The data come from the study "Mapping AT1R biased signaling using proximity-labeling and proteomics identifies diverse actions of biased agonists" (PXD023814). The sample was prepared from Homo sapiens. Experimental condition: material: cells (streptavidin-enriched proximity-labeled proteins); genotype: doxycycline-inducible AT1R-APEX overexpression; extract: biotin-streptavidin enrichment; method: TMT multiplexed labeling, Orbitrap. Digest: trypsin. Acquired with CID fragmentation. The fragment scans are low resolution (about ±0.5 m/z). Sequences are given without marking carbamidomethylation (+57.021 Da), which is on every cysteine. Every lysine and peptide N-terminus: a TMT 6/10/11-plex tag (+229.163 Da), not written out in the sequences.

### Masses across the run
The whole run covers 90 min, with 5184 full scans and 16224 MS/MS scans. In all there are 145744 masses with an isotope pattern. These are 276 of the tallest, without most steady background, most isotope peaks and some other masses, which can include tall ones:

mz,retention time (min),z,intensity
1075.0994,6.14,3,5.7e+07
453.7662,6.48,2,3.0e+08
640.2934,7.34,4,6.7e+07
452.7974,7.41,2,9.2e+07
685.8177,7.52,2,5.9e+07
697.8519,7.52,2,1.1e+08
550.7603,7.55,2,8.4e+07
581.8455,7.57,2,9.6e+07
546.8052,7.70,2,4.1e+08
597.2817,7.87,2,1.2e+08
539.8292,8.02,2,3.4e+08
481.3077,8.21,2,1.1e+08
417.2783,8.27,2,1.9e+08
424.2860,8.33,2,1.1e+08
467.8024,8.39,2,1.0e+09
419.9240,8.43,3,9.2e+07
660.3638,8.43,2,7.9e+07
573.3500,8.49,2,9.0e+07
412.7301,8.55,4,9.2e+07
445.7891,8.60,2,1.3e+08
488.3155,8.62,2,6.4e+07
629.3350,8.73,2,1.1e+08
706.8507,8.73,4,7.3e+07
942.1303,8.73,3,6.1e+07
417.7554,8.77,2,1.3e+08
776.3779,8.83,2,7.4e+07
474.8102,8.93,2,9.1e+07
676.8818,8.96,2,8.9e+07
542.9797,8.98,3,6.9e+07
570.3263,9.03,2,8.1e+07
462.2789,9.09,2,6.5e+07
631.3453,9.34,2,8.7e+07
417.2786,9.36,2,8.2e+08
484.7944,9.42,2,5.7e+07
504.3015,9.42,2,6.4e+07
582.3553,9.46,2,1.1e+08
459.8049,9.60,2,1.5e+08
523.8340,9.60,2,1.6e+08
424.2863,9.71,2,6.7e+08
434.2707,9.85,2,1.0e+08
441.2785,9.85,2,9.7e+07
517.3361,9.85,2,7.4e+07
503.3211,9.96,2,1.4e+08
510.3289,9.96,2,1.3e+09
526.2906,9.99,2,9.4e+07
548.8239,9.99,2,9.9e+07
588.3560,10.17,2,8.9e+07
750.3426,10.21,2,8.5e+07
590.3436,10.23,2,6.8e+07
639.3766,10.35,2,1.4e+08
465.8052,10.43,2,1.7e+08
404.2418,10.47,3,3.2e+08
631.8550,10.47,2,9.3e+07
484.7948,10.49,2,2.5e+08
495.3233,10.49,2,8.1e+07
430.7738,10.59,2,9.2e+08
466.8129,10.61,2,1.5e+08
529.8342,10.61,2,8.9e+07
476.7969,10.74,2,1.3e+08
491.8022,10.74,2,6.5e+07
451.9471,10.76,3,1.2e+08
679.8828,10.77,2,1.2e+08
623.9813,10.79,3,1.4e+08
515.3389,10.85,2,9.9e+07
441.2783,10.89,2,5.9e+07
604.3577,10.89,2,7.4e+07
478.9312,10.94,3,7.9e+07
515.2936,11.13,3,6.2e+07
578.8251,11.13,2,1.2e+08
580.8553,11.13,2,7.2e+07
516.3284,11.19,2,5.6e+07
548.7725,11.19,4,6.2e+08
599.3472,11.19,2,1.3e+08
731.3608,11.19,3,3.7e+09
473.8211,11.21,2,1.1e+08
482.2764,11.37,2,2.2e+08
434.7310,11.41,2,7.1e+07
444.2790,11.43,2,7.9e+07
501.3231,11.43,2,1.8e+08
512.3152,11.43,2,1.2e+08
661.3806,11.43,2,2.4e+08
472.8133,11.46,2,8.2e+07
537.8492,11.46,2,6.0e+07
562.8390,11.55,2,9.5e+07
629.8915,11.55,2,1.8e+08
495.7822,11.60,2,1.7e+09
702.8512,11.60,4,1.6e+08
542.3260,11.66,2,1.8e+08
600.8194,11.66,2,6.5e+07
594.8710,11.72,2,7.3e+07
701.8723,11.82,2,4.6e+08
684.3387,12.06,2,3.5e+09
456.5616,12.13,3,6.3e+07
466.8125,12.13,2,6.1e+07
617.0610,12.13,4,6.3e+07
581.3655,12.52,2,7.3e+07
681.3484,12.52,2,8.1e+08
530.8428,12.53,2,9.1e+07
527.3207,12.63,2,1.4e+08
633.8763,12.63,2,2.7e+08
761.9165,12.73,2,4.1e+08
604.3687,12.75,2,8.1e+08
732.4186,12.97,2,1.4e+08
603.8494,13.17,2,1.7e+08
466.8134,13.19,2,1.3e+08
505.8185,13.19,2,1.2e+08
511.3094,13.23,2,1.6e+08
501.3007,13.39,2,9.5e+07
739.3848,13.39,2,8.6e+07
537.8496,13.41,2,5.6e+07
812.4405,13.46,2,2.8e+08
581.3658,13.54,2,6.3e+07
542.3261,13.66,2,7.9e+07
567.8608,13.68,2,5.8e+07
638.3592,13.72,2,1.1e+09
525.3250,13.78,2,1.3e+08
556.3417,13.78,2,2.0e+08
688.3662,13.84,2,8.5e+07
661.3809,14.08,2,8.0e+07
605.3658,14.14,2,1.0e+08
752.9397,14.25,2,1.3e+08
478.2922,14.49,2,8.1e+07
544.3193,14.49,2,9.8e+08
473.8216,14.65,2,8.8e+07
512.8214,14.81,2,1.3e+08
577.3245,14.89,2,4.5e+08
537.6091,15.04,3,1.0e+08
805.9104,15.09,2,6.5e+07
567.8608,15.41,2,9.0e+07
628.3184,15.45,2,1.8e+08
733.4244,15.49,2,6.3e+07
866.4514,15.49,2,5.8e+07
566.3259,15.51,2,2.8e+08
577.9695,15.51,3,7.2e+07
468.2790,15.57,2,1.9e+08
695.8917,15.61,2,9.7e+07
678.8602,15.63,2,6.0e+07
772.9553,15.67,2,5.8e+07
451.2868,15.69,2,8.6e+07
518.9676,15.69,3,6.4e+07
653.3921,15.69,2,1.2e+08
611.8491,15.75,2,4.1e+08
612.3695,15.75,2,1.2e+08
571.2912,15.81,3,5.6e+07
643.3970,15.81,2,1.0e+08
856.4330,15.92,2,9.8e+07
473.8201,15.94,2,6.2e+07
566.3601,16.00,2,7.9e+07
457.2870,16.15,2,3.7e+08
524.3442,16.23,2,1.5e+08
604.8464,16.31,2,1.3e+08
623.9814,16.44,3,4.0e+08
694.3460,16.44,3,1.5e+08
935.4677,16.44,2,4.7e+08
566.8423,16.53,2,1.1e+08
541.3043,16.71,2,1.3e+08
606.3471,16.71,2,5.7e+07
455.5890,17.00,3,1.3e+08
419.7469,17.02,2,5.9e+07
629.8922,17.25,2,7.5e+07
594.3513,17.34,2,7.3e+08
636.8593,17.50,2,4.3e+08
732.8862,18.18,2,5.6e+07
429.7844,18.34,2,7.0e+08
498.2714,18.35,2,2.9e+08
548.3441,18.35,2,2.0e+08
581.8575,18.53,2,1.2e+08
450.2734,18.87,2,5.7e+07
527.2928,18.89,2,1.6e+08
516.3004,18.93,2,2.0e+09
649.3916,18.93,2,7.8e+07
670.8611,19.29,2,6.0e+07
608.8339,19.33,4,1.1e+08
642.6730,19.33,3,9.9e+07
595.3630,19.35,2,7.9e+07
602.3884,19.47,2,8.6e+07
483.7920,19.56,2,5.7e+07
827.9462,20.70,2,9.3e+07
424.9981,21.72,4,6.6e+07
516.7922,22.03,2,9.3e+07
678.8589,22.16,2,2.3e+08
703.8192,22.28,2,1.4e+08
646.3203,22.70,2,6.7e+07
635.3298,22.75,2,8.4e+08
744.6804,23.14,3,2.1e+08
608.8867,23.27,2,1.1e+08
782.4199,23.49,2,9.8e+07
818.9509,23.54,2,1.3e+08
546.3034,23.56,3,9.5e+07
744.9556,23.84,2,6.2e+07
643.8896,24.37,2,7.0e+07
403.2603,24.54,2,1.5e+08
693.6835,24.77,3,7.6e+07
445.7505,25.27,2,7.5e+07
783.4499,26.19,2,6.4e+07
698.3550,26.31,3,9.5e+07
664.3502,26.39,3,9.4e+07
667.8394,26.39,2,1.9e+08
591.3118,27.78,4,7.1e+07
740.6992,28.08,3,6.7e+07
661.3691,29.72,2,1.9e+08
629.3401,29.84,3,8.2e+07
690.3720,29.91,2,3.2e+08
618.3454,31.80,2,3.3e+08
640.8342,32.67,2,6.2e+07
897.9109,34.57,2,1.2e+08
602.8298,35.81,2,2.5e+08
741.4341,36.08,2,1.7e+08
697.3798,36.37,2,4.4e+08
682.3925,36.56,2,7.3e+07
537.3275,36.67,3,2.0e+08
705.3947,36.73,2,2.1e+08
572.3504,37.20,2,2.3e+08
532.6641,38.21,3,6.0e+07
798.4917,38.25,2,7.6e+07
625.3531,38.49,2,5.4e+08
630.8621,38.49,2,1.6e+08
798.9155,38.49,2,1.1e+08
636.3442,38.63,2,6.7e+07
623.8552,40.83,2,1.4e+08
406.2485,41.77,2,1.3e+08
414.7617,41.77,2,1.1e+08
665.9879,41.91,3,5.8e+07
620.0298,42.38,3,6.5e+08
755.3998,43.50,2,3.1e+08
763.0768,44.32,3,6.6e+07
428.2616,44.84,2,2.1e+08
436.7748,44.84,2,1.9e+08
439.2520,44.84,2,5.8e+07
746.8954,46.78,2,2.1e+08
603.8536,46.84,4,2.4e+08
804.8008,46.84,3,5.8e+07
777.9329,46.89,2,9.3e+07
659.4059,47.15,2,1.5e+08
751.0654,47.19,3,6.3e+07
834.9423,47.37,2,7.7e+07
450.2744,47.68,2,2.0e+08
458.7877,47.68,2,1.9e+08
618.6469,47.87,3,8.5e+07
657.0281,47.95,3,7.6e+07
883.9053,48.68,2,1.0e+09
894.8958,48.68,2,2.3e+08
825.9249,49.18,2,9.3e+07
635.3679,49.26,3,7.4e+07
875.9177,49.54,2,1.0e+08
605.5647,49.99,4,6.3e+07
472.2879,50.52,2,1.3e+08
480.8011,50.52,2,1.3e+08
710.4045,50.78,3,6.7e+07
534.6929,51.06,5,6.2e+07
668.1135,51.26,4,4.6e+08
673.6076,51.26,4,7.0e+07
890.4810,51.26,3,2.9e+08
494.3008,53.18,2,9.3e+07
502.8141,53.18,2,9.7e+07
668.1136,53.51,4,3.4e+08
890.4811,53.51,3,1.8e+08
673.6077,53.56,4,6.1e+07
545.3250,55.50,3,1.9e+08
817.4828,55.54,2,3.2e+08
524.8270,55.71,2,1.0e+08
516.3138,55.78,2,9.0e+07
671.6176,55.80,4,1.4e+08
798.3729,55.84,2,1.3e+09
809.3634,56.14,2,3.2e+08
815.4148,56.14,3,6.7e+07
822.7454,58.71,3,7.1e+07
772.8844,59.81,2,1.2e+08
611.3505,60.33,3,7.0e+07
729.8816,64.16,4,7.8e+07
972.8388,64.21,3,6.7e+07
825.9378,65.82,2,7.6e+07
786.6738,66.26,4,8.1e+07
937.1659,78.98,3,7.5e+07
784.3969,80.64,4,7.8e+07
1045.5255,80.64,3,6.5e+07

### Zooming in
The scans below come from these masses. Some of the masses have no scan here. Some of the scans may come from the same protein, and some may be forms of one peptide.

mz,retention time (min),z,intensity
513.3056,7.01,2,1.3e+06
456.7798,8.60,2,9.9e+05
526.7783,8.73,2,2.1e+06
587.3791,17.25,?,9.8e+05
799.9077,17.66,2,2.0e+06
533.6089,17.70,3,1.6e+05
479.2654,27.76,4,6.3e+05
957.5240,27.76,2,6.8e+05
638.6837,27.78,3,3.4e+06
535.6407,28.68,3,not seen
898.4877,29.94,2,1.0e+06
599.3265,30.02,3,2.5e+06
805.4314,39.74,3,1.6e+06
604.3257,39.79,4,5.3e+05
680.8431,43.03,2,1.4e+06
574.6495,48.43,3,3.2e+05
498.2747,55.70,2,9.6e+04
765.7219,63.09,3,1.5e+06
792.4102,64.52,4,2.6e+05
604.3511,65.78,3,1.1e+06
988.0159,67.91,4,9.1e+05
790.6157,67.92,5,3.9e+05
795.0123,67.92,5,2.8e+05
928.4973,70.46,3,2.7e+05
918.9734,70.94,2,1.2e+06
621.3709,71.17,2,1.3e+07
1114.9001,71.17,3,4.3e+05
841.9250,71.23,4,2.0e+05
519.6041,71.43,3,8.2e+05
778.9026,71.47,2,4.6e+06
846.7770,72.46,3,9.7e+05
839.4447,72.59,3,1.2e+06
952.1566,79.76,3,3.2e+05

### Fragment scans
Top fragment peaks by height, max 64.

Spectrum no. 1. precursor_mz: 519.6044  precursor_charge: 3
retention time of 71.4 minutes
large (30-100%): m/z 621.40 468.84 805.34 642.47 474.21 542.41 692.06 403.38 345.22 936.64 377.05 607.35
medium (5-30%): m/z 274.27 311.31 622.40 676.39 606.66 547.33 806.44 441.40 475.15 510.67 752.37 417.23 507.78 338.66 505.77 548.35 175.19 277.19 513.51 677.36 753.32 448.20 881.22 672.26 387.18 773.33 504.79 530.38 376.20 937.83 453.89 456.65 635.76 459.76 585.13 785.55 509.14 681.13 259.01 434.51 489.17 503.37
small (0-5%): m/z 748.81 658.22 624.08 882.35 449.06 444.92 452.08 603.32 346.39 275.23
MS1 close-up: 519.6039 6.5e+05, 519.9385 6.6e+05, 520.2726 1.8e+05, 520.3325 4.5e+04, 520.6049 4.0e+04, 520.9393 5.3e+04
Candidates:
- AFVEEMFEAVR | 99%
Protein: Microfibril-associated glycoprotein 3 (MFAP3, P55082)
Fragment annotation: y(1) 175.19; y(2) 274.27; y(3) 345.22; y(4) 474.21; y(5) 621.40; y(5)²⁺ 311.31; y(6) 752.37; y(6)²⁺ 377.05; y(7)²⁺ 441.40; y(8)²⁺ 505.77; b(2) 448.20; b(3) 547.33; b(4) 676.39; b(4)²⁺ 338.66; b(5) 805.34; b(5)²⁺ 403.38; b(6)²⁺ 468.84; b(7)²⁺ 542.41; b(8)²⁺ 606.66; b(9)²⁺ 642.47; b(10)²⁺ 692.06; y(5)-H2O 603.32; b(6)-H2O²⁺ 459.76; y(4) iso1 475.15; b(3) iso1 548.35; y(5) iso1 622.40; b(4) iso1 677.36; y(6) iso1 753.32; b(5) iso1 806.44

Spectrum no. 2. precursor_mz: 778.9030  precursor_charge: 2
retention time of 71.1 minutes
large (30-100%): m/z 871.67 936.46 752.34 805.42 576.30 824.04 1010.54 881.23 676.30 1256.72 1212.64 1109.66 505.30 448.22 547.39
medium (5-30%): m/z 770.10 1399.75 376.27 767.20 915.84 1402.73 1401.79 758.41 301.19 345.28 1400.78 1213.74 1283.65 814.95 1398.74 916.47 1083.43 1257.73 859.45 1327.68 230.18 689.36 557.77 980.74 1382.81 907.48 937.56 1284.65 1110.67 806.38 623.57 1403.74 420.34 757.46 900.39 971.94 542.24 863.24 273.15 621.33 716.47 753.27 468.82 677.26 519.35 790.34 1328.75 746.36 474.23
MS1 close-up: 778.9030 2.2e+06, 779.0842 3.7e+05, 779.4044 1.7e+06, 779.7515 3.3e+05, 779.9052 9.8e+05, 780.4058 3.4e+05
Same neutral mass as scan 1, at another charge and at about the same time. Recurring here: that scan's b(2), b(3), b(4), b(5), y(3), y(4), y(5) and y(6).
Candidates:
- AFVEEMFEAVR | 99%
Protein: Microfibril-associated glycoprotein 3 (MFAP3, P55082)
Fragment annotation: y(3) 345.28; y(4) 474.23; y(5) 621.33; y(6) 752.34; y(7) 881.23; y(8) 1010.54; y(9) 1109.66; y(10) 1256.72; b(1) 301.19; b(2) 448.22; b(3) 547.39; b(4) 676.30; b(5) 805.42; b(6) 936.46; b(7) 1083.43; b(8) 1212.64; b(9) 1283.65; b(10) 1382.81; a(1) 273.15; a(2) 420.34; a(3) 519.35; precursor-H2O²⁺ 770.10; b(4) iso1 677.26; y(6) iso1 753.27; b(5) iso1 806.38; b(6) iso1 937.56; y(9) iso1 1110.67; b(8) iso1 1213.74; y(10) iso1 1257.73; b(9) iso1 1284.65

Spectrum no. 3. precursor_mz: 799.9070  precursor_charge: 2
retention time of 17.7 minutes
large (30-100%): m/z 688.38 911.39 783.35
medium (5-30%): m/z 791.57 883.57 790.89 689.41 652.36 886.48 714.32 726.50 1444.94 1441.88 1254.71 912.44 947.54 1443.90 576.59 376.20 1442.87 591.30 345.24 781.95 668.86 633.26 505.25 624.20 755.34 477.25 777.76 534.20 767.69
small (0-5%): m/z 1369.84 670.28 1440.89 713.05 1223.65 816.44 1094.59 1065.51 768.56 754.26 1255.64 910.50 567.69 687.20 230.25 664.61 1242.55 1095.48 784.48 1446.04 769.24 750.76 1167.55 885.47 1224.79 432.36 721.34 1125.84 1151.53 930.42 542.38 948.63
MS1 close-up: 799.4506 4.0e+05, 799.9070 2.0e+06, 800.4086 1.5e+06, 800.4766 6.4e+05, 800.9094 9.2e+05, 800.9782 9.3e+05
Candidates:
- DCFMQPGGTK | 99%
Protein: Zinc finger CCHC domain-containing protein 17 (ZCCHC17, Q9NP64)
Fragment annotation: y(1) 376.20; y(4) 591.30; y(5) 688.38; y(6) 816.44; y(7) 947.54; y(8) 1094.59; y(9) 1254.71; b(1) 345.24; b(2) 505.25; b(3) 652.36; b(4) 783.35; b(5) 911.39; b(7) 1065.51; b(9) 1223.65; y(7)-NH3 930.42; a(4) 755.34; precursor-H2O²⁺ 790.89; y(5) iso1 689.41; b(4) iso1 784.48; b(5) iso1 912.44; y(7) iso1 948.63; y(8) iso1 1095.48; b(9) iso1 1224.79; y(9) iso1 1255.64

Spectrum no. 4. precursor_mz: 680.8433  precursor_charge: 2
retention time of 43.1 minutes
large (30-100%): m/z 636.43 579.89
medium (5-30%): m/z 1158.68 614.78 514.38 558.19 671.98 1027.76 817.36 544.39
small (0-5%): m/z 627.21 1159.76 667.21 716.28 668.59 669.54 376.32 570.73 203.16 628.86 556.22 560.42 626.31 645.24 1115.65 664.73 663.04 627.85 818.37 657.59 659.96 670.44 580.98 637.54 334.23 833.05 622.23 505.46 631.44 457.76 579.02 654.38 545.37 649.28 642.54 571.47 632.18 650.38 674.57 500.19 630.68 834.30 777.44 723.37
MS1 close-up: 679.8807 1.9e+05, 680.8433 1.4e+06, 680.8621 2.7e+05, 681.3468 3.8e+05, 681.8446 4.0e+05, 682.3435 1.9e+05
Candidates:
- GPDGCTPLMLA | 99%
Protein: Neurogenic locus notch homolog protein 2 (NOTCH2, Q04721)
Fragment annotation: y(2) 203.16; y(5) 544.39; b(4) 556.22; b(5) 716.28; b(6) 817.36; b(8) 1027.76; b(9) 1158.68; y(6)-H2O 627.21; precursor-H2O²⁺ 671.98; y(5) iso1 545.37; b(6) iso1 818.37; b(9) iso1 1159.76

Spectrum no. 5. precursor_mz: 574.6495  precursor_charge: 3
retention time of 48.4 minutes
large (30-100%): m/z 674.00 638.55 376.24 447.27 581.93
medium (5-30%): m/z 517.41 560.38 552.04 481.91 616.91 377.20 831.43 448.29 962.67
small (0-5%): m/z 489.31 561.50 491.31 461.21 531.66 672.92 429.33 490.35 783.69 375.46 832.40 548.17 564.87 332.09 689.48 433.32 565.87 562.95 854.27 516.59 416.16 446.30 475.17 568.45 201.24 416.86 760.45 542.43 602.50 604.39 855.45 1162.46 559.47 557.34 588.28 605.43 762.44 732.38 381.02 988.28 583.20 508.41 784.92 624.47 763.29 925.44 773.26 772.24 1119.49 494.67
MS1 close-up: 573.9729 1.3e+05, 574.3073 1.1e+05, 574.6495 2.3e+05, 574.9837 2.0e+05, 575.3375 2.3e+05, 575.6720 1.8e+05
Candidates:
- QMNEVMAELAK | 99%
Protein: Glutaredoxin-3 (GLRX3, O76003)
Fragment annotation: y(1) 376.24; y(2) 447.27; y(3) 560.38; y(4) 689.48; y(5) 760.45; y(6)²⁺ 446.30; b(2) 489.31; b(5) 831.43; b(5)²⁺ 416.16; b(6)²⁺ 481.91; b(7)²⁺ 517.41; b(8)²⁺ 581.93; b(9)²⁺ 638.55; b(10)²⁺ 674.00; y(2)-H2O 429.33; y(8)-NH3²⁺ 552.04; a(2) 461.21; y(1) iso1 377.20; y(2) iso1 448.29; y(3) iso1 561.50; b(5) iso1 832.40

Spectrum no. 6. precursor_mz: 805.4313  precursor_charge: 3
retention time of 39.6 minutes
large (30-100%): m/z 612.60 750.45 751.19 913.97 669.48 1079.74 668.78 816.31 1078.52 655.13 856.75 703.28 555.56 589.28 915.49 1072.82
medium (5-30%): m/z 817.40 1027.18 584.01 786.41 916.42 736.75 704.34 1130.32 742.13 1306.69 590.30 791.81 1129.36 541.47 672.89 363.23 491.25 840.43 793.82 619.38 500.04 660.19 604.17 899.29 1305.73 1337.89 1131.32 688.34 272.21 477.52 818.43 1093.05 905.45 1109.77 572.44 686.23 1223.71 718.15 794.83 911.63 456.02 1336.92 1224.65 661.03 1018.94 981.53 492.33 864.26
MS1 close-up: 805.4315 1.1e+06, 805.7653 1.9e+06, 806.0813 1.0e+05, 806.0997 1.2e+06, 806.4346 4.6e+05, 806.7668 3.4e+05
Candidates:
- ERPALNAQGGIYVINPEMGR | 99%
Protein: Microfibril-associated glycoprotein 3 (MFAP3, P55082)
Fragment annotation: y(3) 363.23; y(5) 589.28; y(6) 703.28; y(7) 816.31; y(8) 915.49; y(9) 1078.52; y(12) 1305.73; b(6)²⁺ 456.02; b(7) 981.53; b(7)²⁺ 491.25; b(8) 1109.77; b(8)²⁺ 555.56; b(9)²⁺ 584.01; b(10) 1223.71; b(10)²⁺ 612.60; b(11) 1336.92; b(11)²⁺ 668.78; b(12)²⁺ 750.45; b(14)²⁺ 856.75; b(15)²⁺ 913.97; y(5) iso1 590.30; y(6) iso1 704.34; y(7) iso1 817.40; y(8) iso1 916.42; b(10) iso1 1224.65

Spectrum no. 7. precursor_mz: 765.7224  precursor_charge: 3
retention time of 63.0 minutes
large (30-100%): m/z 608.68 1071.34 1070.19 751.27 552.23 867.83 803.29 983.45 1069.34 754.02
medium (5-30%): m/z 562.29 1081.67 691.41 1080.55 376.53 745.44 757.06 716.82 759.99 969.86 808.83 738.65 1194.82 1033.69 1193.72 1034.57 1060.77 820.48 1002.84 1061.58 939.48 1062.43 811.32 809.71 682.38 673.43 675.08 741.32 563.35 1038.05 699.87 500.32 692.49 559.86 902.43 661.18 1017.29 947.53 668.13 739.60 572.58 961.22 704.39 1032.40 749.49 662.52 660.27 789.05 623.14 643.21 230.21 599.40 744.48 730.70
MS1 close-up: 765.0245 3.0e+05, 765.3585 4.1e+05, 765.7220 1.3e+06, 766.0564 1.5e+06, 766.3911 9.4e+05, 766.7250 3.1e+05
Candidates:
- TSSGLGGSTTDFLEEWK with a sodium ion in place of a proton (+21.982 Da) (unlocalised) | 90%
Protein: PRKC apoptosis WT1 regulator protein (PAWR, Q96IZ0)
Fragment annotation: y(3) 691.41; y(4) 820.48; y(6) 1080.55; y(8)²⁺ 660.27; y(10)²⁺ 754.02; y(12)²⁺ 811.32; y(15)²⁺ 939.48; y(16)²⁺ 983.45; b(11)²⁺ 608.68; b(13)²⁺ 738.65; b(14)²⁺ 803.29; b(11)-H2O²⁺ 599.40; a(6) 704.39; b(4) or y(2) 562.29; y(13)²⁺ or b(15)²⁺ 867.83; precursor-H2O³⁺ 759.99; y(3) iso1 692.49

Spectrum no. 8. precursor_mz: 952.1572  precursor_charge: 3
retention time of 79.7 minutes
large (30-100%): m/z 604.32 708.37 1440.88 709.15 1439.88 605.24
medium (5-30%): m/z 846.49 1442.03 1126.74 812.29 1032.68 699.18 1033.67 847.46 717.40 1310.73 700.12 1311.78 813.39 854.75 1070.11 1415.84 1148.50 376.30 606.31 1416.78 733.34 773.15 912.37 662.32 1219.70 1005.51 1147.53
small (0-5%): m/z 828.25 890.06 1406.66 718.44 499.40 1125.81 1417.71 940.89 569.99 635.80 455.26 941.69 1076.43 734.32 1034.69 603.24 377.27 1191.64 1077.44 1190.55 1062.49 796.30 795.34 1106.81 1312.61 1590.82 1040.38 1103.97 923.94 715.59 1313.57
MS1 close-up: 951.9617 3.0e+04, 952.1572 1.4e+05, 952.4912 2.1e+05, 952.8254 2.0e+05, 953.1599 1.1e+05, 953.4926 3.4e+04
Candidates:
- GVIYALWDYEPQNDDELPMK | 90%
Protein: Apoptosis-stimulating of p53 protein 2 (TP53BP2, Q13625)
Fragment annotation: y(1) 376.30; y(3) 604.32; y(4) 717.40; y(7) 1076.43; y(8) 1190.55; y(10) 1415.84; y(10)²⁺ 708.37; y(11)²⁺ 773.15; y(12)²⁺ 854.75; b(3) 499.40; b(4) 662.32; b(5) 733.34; b(7) 1032.68; b(8) 1147.53; b(9) 1310.73; b(10) 1439.88; b(13)²⁺ 890.06; b(5)-H2O 715.59; y(5) or b(6) 846.49; y(3) iso1 605.24; y(4) iso1 718.44; b(5) iso1 734.32; b(9) iso1 1311.78; y(10) iso1 1416.78

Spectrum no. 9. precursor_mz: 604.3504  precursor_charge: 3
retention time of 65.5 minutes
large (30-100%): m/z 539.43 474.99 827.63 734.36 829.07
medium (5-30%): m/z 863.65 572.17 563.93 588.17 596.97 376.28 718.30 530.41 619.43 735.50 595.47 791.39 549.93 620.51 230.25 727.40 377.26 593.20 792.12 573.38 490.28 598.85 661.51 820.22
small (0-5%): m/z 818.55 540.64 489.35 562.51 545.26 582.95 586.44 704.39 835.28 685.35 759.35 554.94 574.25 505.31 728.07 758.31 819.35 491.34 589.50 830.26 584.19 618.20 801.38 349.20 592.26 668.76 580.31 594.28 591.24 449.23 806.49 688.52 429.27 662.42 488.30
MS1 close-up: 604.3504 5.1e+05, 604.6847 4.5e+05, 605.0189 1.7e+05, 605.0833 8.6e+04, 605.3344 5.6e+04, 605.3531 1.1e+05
Candidates: no peptide assigned

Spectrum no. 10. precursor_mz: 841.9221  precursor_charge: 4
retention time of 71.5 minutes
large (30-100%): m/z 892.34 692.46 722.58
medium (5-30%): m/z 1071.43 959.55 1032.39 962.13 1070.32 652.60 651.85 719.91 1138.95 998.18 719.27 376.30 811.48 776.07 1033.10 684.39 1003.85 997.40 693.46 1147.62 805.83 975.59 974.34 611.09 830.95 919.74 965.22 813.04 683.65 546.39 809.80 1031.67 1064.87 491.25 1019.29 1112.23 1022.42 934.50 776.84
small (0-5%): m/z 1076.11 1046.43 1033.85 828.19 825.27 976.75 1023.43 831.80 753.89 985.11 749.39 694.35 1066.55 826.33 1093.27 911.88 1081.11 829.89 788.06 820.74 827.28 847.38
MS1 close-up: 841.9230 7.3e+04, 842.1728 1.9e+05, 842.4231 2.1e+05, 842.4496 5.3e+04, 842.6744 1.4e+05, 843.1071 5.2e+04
Candidates: not identified

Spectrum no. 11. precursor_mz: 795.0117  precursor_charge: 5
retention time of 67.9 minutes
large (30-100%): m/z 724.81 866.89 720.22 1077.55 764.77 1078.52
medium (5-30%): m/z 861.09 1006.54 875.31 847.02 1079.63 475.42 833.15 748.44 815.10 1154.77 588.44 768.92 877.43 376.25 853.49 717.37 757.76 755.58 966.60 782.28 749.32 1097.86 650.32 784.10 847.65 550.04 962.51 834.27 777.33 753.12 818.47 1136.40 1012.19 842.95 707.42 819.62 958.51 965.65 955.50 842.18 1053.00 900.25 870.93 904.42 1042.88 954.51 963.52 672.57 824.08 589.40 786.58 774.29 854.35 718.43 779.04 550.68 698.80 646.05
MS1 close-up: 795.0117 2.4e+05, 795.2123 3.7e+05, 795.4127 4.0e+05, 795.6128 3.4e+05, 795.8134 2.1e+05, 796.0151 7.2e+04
Candidates:
- IIYEVDDPSLPNDEGITALHNAVCAGHTEIVK with a sodium ion in place of a proton (+21.982 Da); the site is not settled | 90%
Protein: Apoptosis-stimulating of p53 protein 2 (TP53BP2, Q13625)
Fragment annotation: y(1) 376.25; y(2) 475.42; y(3) 588.44; y(4) 717.37; y(5) 818.47; y(6) 955.50; y(12)²⁺ 764.77; y(13)²⁺ 833.15; y(19)²⁺ 1136.40; y(22)³⁺ 866.89; b(4) 748.44; b(6) 962.51; b(7) 1077.55; b(17)-H2O²⁺ 1053.00; y(11)²⁺ or y(18)³⁺ 707.42; y(3) iso1 589.40; y(4) iso1 718.43; b(6) iso1 963.52; b(7) iso1 1078.52

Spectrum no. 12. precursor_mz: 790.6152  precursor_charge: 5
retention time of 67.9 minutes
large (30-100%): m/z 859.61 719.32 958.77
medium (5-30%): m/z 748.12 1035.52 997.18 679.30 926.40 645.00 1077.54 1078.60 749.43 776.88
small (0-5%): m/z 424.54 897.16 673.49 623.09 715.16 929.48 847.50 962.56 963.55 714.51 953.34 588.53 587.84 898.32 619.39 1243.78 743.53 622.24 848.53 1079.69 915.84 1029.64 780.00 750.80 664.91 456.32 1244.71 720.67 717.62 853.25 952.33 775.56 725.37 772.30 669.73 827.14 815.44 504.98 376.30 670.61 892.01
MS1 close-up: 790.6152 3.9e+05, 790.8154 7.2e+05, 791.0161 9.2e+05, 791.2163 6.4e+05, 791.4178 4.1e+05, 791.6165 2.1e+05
Compared with scan 11, the neutral mass is about 21.98 Da lighter. The peaks in common include that scan's b(6), b(7) and y(3). Moved by the same mass, divided by the ion's charge: scan 11's y(22)³⁺ to 859.61.
Candidates:
- IIYEVDDPSLPNDEGITALHNAVCAGHTEIVK | 90%
Protein: Apoptosis-stimulating of p53 protein 2 (TP53BP2, Q13625)
Fragment annotation: y(3) 588.53; y(22)³⁺ 859.61; b(3) 619.39; b(5) 847.50; b(6) 962.56; b(7) 1077.54; b(8)²⁺ 587.84; y(16)-H2O³⁺ or y(16)-NH3³⁺ 645.00; b(5) iso1 848.53; b(7) iso1 1078.60

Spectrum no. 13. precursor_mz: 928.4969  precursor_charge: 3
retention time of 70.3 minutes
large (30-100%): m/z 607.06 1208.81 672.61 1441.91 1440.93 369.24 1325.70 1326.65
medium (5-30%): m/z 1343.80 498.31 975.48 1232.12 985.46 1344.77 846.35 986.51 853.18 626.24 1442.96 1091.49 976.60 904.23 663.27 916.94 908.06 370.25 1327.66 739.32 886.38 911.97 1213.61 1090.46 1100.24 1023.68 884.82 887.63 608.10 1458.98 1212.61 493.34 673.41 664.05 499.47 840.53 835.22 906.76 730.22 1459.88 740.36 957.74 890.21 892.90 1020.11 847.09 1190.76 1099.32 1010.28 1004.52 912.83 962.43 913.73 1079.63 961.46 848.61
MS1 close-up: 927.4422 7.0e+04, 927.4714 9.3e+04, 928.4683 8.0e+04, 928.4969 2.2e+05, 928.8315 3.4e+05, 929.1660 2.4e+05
Candidates:
- TIQNEAVNLLDPGSSYLLQEPPR | 90%
Protein: PRKC apoptosis WT1 regulator protein (PAWR, Q96IZ0)
Fragment annotation: y(3) 369.24; y(4) 498.31; y(5) 626.24; y(6) 739.32; y(12) 1343.80; y(12)²⁺ 672.61; y(13)²⁺ 730.22; b(6) 886.38; b(9) 1212.61; b(9)²⁺ 607.06; b(10) 1325.70; b(11) 1440.93; b(18)²⁺ 1079.63; b(7) or y(18)²⁺ 985.46; y(3) iso1 370.25; y(4) iso1 499.47; b(10) iso1 1326.65; y(12) iso1 1344.77

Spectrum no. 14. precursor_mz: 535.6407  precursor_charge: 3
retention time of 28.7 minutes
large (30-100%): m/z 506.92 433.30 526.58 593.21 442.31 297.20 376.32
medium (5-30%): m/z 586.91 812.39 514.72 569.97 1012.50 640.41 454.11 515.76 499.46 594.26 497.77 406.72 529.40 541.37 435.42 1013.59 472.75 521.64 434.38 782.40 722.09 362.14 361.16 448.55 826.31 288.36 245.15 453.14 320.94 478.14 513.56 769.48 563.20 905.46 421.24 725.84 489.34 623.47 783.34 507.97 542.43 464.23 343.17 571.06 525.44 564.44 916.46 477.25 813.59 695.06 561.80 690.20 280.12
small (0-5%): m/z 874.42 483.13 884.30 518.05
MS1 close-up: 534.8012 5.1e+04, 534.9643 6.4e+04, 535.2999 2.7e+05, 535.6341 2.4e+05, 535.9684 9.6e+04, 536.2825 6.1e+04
Candidates:
- IVVVGDAECGK | 99%
Protein: Rho-related GTP-binding protein RhoN (RND2, P52198)
Fragment annotation: y(1) 376.32; y(2) 433.30; y(3) 593.21; y(3)²⁺ 297.20; y(7)²⁺ 483.13; b(1) 343.17; b(3) 541.37; b(4) 640.41; b(6) 812.39; b(6)²⁺ 406.72; b(8) 1012.50; b(8)²⁺ 506.92; b(9)²⁺ 586.91; b(8)-H2O²⁺ 497.77; b(2) or b(7)²⁺ 442.31; y(2) iso1 434.38; b(3) iso1 542.43; y(3) iso1 594.26; b(6) iso1 813.59; b(8) iso1 1013.59

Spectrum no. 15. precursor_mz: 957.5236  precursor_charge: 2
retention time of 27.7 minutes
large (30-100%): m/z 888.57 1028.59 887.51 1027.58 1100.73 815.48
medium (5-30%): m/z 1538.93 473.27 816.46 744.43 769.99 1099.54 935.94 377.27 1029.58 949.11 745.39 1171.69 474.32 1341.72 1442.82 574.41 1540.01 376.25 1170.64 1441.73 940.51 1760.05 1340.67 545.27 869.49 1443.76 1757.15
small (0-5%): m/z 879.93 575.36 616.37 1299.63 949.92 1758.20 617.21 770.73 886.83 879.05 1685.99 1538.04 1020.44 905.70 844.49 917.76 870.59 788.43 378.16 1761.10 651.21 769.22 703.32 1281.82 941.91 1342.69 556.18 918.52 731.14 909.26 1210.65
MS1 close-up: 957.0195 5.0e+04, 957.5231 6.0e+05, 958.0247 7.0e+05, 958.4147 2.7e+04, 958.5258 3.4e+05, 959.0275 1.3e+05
Candidates:
- FPAAQAPDPSETPK | 99%
Protein: Actin-binding LIM protein 1 (ABLIM1, O14639)
Fragment annotation: y(1) 376.25; y(2) 473.27; y(3) 574.41; y(4) 703.32; y(6) 887.51; y(8) 1099.54; y(9) 1170.64; b(1) 377.27; b(2) 474.32; b(3) 545.27; b(4) 616.37; b(5) 744.43; b(6) 815.48; b(8) 1027.58; b(11) 1340.67; b(12) 1441.73; b(13) 1538.93; y(6)-H2O 869.49; b(1) iso1 378.16; y(3) iso1 575.36; b(5) iso1 745.39; b(13) iso1 1540.01

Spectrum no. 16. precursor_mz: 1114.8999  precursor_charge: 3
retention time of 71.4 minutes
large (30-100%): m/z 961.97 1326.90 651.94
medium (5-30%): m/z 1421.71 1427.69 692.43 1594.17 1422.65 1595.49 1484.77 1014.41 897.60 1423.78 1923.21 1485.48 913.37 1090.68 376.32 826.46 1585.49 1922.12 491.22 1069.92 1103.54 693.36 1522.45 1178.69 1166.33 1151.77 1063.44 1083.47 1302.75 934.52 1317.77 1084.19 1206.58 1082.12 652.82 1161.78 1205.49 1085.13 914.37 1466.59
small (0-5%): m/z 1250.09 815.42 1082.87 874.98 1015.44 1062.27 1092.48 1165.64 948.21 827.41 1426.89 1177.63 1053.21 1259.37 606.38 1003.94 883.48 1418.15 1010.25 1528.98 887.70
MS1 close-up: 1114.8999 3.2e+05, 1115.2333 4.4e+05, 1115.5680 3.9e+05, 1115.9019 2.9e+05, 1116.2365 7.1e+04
Candidates:
- AIYDIERPDLITYEPFYTSGYDDK | 99%
Protein: Actin-binding LIM protein 1 (ABLIM1, O14639)
Fragment annotation: y(1) 376.32; y(2) 491.22; y(3) 606.38; y(5) 826.46; y(6) 913.37; y(7) 1014.41; y(8) 1177.63; y(10) 1421.71; b(4) 692.43; b(6) 934.52; b(7) 1090.68; b(9) 1302.75; b(9)²⁺ 651.94; b(11) 1528.98; b(12)²⁺ 815.42; b(14) 1922.12; b(14)²⁺ 961.97; b(15)²⁺ 1010.25; b(16)²⁺ 1083.47; b(19)²⁺ 1259.37; b(22)²⁺ 1426.89; b(4) iso1 693.36; y(5) iso1 827.41; y(6) iso1 914.37; y(7) iso1 1015.44; y(10) iso1 1422.65; b(14) iso1 1923.21

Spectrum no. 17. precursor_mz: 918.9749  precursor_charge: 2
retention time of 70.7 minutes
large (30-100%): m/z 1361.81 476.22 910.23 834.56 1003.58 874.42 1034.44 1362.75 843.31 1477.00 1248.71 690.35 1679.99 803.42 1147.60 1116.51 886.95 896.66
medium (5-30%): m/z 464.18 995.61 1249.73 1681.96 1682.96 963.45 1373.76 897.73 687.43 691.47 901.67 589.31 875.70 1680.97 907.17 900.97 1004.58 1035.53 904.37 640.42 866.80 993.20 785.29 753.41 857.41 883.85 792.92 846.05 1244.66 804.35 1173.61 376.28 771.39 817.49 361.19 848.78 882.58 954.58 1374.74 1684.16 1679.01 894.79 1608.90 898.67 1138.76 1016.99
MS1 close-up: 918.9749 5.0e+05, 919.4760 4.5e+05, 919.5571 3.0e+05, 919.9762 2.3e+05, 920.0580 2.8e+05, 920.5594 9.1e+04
Candidates:
- MDLTLAELQEMASR | 99%
Protein: Apoptosis-stimulating of p53 protein 2 (TP53BP2, Q13625)
Fragment annotation: y(4) 464.18; y(7) 834.56; y(8) 963.45; y(9) 1034.44; y(10) 1147.60; y(11) 1248.71; y(12) 1361.81; b(1) 361.19; b(2) 476.22; b(3) 589.31; b(4) 690.35; b(5) 803.42; b(6) 874.42; b(7) 1003.58; b(8) 1116.51; b(9) 1244.66; b(10) 1373.76; precursor-H2O²⁺ 910.23; b(5) iso1 804.35; b(7) iso1 1004.58; y(9) iso1 1035.53; y(11) iso1 1249.73; y(12) iso1 1362.75; b(10) iso1 1374.74

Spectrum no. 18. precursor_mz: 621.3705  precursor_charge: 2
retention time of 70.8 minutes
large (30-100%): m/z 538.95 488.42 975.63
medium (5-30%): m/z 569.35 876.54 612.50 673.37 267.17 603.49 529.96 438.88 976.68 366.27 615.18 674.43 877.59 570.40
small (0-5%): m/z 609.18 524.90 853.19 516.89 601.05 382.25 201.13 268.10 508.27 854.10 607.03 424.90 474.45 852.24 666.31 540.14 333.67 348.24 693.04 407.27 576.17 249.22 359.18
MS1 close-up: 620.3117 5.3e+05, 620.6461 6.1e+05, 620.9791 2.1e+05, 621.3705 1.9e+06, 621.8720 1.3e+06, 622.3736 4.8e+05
Candidates:
- EPLPPIVTF | 99%
Protein: Neurogenic locus notch homolog protein 2 (NOTCH2, Q04721)
Fragment annotation: y(2) 267.17; y(3) 366.27; y(6) 673.37; b(1) 359.18; b(3) 569.35; b(6) 876.54; b(7) 975.63; precursor-H2O²⁺ 612.50; b(3) iso1 570.40; y(6) iso1 674.43; b(6) iso1 877.59; b(7) iso1 976.68

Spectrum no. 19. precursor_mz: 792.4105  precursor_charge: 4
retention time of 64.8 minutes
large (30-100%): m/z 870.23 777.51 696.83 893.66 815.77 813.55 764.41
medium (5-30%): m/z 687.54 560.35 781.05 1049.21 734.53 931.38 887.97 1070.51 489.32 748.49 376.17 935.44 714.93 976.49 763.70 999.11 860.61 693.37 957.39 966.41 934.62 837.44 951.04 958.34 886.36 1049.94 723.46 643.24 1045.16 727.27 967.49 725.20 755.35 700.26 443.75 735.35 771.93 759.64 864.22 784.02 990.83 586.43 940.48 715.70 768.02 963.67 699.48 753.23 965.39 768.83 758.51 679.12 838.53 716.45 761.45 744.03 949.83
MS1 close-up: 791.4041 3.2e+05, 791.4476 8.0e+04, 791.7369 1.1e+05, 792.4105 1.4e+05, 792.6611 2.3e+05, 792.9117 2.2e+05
Candidates:
- QLGDNEAITQEIVGCAHLENYALK + a sodium ion in place of a proton (+21.982 Da) (site open) | 90%
Protein: Vacuolar protein sorting-associated protein VTA1 homolog (VTA1, Q9NP79)
Fragment annotation: y(1) 376.17; y(2) 489.32; y(3) 560.35; y(4) 723.46; y(5) 837.44; y(12)²⁺ 813.55; y(13)²⁺ 870.23; y(14)²⁺ 934.62; y(16)²⁺ 1049.21; b(4) 643.24; b(6) 886.36; b(7) 957.39; b(8) 1070.51; b(7)-NH3 940.48; y(5) iso1 838.53

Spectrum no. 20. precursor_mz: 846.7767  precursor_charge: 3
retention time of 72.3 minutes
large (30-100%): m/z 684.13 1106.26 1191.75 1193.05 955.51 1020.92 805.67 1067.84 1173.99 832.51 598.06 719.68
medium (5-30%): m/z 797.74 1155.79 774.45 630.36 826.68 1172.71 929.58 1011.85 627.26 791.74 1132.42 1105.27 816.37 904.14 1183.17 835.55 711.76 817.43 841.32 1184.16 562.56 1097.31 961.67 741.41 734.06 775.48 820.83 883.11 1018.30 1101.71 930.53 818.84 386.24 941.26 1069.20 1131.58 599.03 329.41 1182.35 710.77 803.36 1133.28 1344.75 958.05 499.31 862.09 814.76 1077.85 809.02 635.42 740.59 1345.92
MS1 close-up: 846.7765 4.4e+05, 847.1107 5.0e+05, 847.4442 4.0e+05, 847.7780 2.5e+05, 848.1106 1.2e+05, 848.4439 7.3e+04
Candidates: no reliable match

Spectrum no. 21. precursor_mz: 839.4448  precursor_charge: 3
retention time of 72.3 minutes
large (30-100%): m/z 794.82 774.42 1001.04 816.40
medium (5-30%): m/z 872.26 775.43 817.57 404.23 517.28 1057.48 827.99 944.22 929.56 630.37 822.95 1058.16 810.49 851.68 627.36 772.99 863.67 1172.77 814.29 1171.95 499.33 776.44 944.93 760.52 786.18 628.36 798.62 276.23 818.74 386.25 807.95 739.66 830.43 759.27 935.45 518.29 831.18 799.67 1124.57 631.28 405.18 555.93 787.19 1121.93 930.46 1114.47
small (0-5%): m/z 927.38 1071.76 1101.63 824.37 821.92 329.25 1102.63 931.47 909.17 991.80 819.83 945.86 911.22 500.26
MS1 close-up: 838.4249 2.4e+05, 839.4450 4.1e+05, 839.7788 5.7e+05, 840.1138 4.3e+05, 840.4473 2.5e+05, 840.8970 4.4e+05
Candidates:
- VGIGAFPTEQDNEIGELLQTR | 99%
Protein: Adenylosuccinate synthetase isozyme 2 (ADSS2, P30520)
Fragment annotation: y(2) 276.23; y(3) 404.23; y(4) 517.28; y(5) 630.37; y(7) 816.40; y(8) 929.56; y(13)²⁺ 772.99; y(15)²⁺ 872.26; b(1) 329.25; b(2) 386.25; b(3) 499.33; b(5) 627.36; b(6) 774.42; b(9) 1101.63; b(13)²⁺ 794.82; b(16)²⁺ 944.22; b(20)²⁺ 1171.95; y(3) iso1 405.18; y(4) iso1 518.29; b(5) iso1 628.36; y(5) iso1 631.28; b(6) iso1 775.43; y(7) iso1 817.57; y(8) iso1 930.46

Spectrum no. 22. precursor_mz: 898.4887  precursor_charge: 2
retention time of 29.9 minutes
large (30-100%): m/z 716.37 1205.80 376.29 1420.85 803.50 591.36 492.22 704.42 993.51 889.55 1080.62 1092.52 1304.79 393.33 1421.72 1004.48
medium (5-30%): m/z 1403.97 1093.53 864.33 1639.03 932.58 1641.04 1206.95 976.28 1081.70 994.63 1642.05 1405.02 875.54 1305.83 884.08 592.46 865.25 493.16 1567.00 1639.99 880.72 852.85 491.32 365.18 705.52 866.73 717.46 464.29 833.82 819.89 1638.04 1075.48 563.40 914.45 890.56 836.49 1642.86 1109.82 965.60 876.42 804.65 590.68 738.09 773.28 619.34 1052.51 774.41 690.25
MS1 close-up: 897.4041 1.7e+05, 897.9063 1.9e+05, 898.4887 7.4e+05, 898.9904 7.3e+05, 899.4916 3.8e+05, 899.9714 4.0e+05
Candidates:
- YVVLCESPQDK | 99%
Protein: TBC1 domain family member 15 (TBC1D15, Q8TC07)
Fragment annotation: y(1) 376.29; y(2) 491.32; y(3) 619.34; y(4) 716.37; y(5) 803.50; y(6) 932.58; y(7) 1092.52; y(8) 1205.80; y(9) 1304.79; y(10) 1403.97; b(1) 393.33; b(2) 492.22; b(3) 591.36; b(4) 704.42; b(5) 864.33; b(6) 993.51; b(7) 1080.62; b(10) 1420.85; y(6)-H2O 914.45; y(7)-NH3 1075.48; a(1) 365.18; a(2) 464.29; a(3) 563.40; a(5) 836.49; a(6) 965.60; a(7) 1052.51; precursor-H2O²⁺ 889.55; b(2) iso1 493.16; b(3) iso1 592.46; b(4) iso1 705.52; y(4) iso1 717.46; y(5) iso1 804.65; b(5) iso1 865.25; b(6) iso1 994.63; b(7) iso1 1081.70; y(7) iso1 1093.53; y(8) iso1 1206.95; y(10) iso1 1405.02; b(10) iso1 1421.72

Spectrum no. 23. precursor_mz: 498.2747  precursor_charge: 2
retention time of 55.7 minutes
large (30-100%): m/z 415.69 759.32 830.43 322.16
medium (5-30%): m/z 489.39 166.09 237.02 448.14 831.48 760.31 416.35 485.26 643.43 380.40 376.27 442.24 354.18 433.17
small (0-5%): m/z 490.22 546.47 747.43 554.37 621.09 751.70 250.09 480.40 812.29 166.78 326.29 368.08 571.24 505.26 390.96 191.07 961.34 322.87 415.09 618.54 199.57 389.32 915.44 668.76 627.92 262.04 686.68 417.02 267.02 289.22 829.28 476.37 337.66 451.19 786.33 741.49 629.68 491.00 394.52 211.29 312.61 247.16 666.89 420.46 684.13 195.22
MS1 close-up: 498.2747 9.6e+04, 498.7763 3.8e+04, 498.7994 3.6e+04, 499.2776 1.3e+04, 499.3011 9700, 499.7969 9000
Candidates:
- VLEGMAF | 99%
Protein: Myotubularin-related protein 5 (SBF1, O95248)
Fragment annotation: y(1) 166.09; y(2) 237.02; y(3) 368.08; b(2) 442.24; b(3) 571.24; b(5) 759.32; b(6) 830.43; b(6)-H2O 812.29; precursor-H2O²⁺ 489.39; b(5) iso1 760.31; b(6) iso1 831.48

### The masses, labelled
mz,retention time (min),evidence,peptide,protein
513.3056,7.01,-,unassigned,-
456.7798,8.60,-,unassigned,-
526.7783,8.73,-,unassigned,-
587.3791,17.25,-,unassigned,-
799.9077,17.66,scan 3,DCFMQPGGTK,ZCCHC17
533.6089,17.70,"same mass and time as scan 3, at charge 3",DCFMQPGGTK,ZCCHC17
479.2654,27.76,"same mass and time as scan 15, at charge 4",FPAAQAPDPSETPK,ABLIM1
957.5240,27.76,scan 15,FPAAQAPDPSETPK,ABLIM1
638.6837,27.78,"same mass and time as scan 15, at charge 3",FPAAQAPDPSETPK,ABLIM1
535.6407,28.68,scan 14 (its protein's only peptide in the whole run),IVVVGDAECGK,RND2 (rests on one peptide)
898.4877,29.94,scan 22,YVVLCESPQDK,TBC1D15
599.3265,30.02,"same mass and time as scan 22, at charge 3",YVVLCESPQDK,TBC1D15
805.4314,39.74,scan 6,ERPALNAQGGIYVINPEMGR,MFAP3
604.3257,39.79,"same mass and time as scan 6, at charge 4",ERPALNAQGGIYVINPEMGR,MFAP3
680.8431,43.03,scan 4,GPDGCTPLMLA,NOTCH2
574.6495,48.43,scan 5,QMNEVMAELAK,GLRX3
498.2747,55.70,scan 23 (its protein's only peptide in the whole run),VLEGMAF,SBF1 (rests on one peptide)
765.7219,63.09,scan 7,"TSSGLGGSTTDFLEEWK plus a sodium ion in place of a proton (+21.982 Da), site not determined",PAWR
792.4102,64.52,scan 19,"QLGDNEAITQEIVGCAHLENYALK plus a sodium ion in place of a proton (+21.982 Da), site not determined",VTA1
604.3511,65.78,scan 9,unassigned,-
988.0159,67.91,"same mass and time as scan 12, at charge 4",IIYEVDDPSLPNDEGITALHNAVCAGHTEIVK,TP53BP2
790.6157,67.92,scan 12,IIYEVDDPSLPNDEGITALHNAVCAGHTEIVK,TP53BP2
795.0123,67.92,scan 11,"IIYEVDDPSLPNDEGITALHNAVCAGHTEIVK plus a sodium ion in place of a proton (+21.982 Da), site not determined",TP53BP2
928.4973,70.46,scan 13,TIQNEAVNLLDPGSSYLLQEPPR,PAWR
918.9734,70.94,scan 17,MDLTLAELQEMASR,TP53BP2
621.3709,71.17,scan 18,EPLPPIVTF,NOTCH2
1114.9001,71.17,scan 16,AIYDIERPDLITYEPFYTSGYDDK,ABLIM1
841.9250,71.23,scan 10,unassigned,-
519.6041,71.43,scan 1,AFVEEMFEAVR,MFAP3
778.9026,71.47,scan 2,AFVEEMFEAVR,MFAP3
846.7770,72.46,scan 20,unassigned,-
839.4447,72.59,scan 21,VGIGAFPTEQDNEIGELLQTR,ADSS2
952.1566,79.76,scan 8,GVIYALWDYEPQNDDELPMK,TP53BP2

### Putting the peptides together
- Scans 1, 2 and 6: 2 peptides of Microfibril-associated glycoprotein 3 (MFAP3, P55082). These scans cover residues 250-260 and 273-292 of its 362 residues.
- Scans 4 and 18: 2 peptides of Neurogenic locus notch homolog protein 2 (NOTCH2, Q04721). These scans cover residues 1825-1835 and 2299-2307 of its 2471 residues.
- Scans 7 and 13: 2 peptides of PRKC apoptosis WT1 regulator protein (PAWR, Q96IZ0). These scans cover residues 8-24 and 198-220 of its 340 residues.
- Scans 8, 11, 12 and 17: 3 peptides of Apoptosis-stimulating of p53 protein 2 (TP53BP2, Q13625). These scans cover residues 124-137, 945-976 and 1060-1079 of its 1128 residues.
- Scans 15 and 16: 2 peptides of Actin-binding LIM protein 1 (ABLIM1, O14639). These scans cover residues 394-417 and 550-563 of its 778 residues.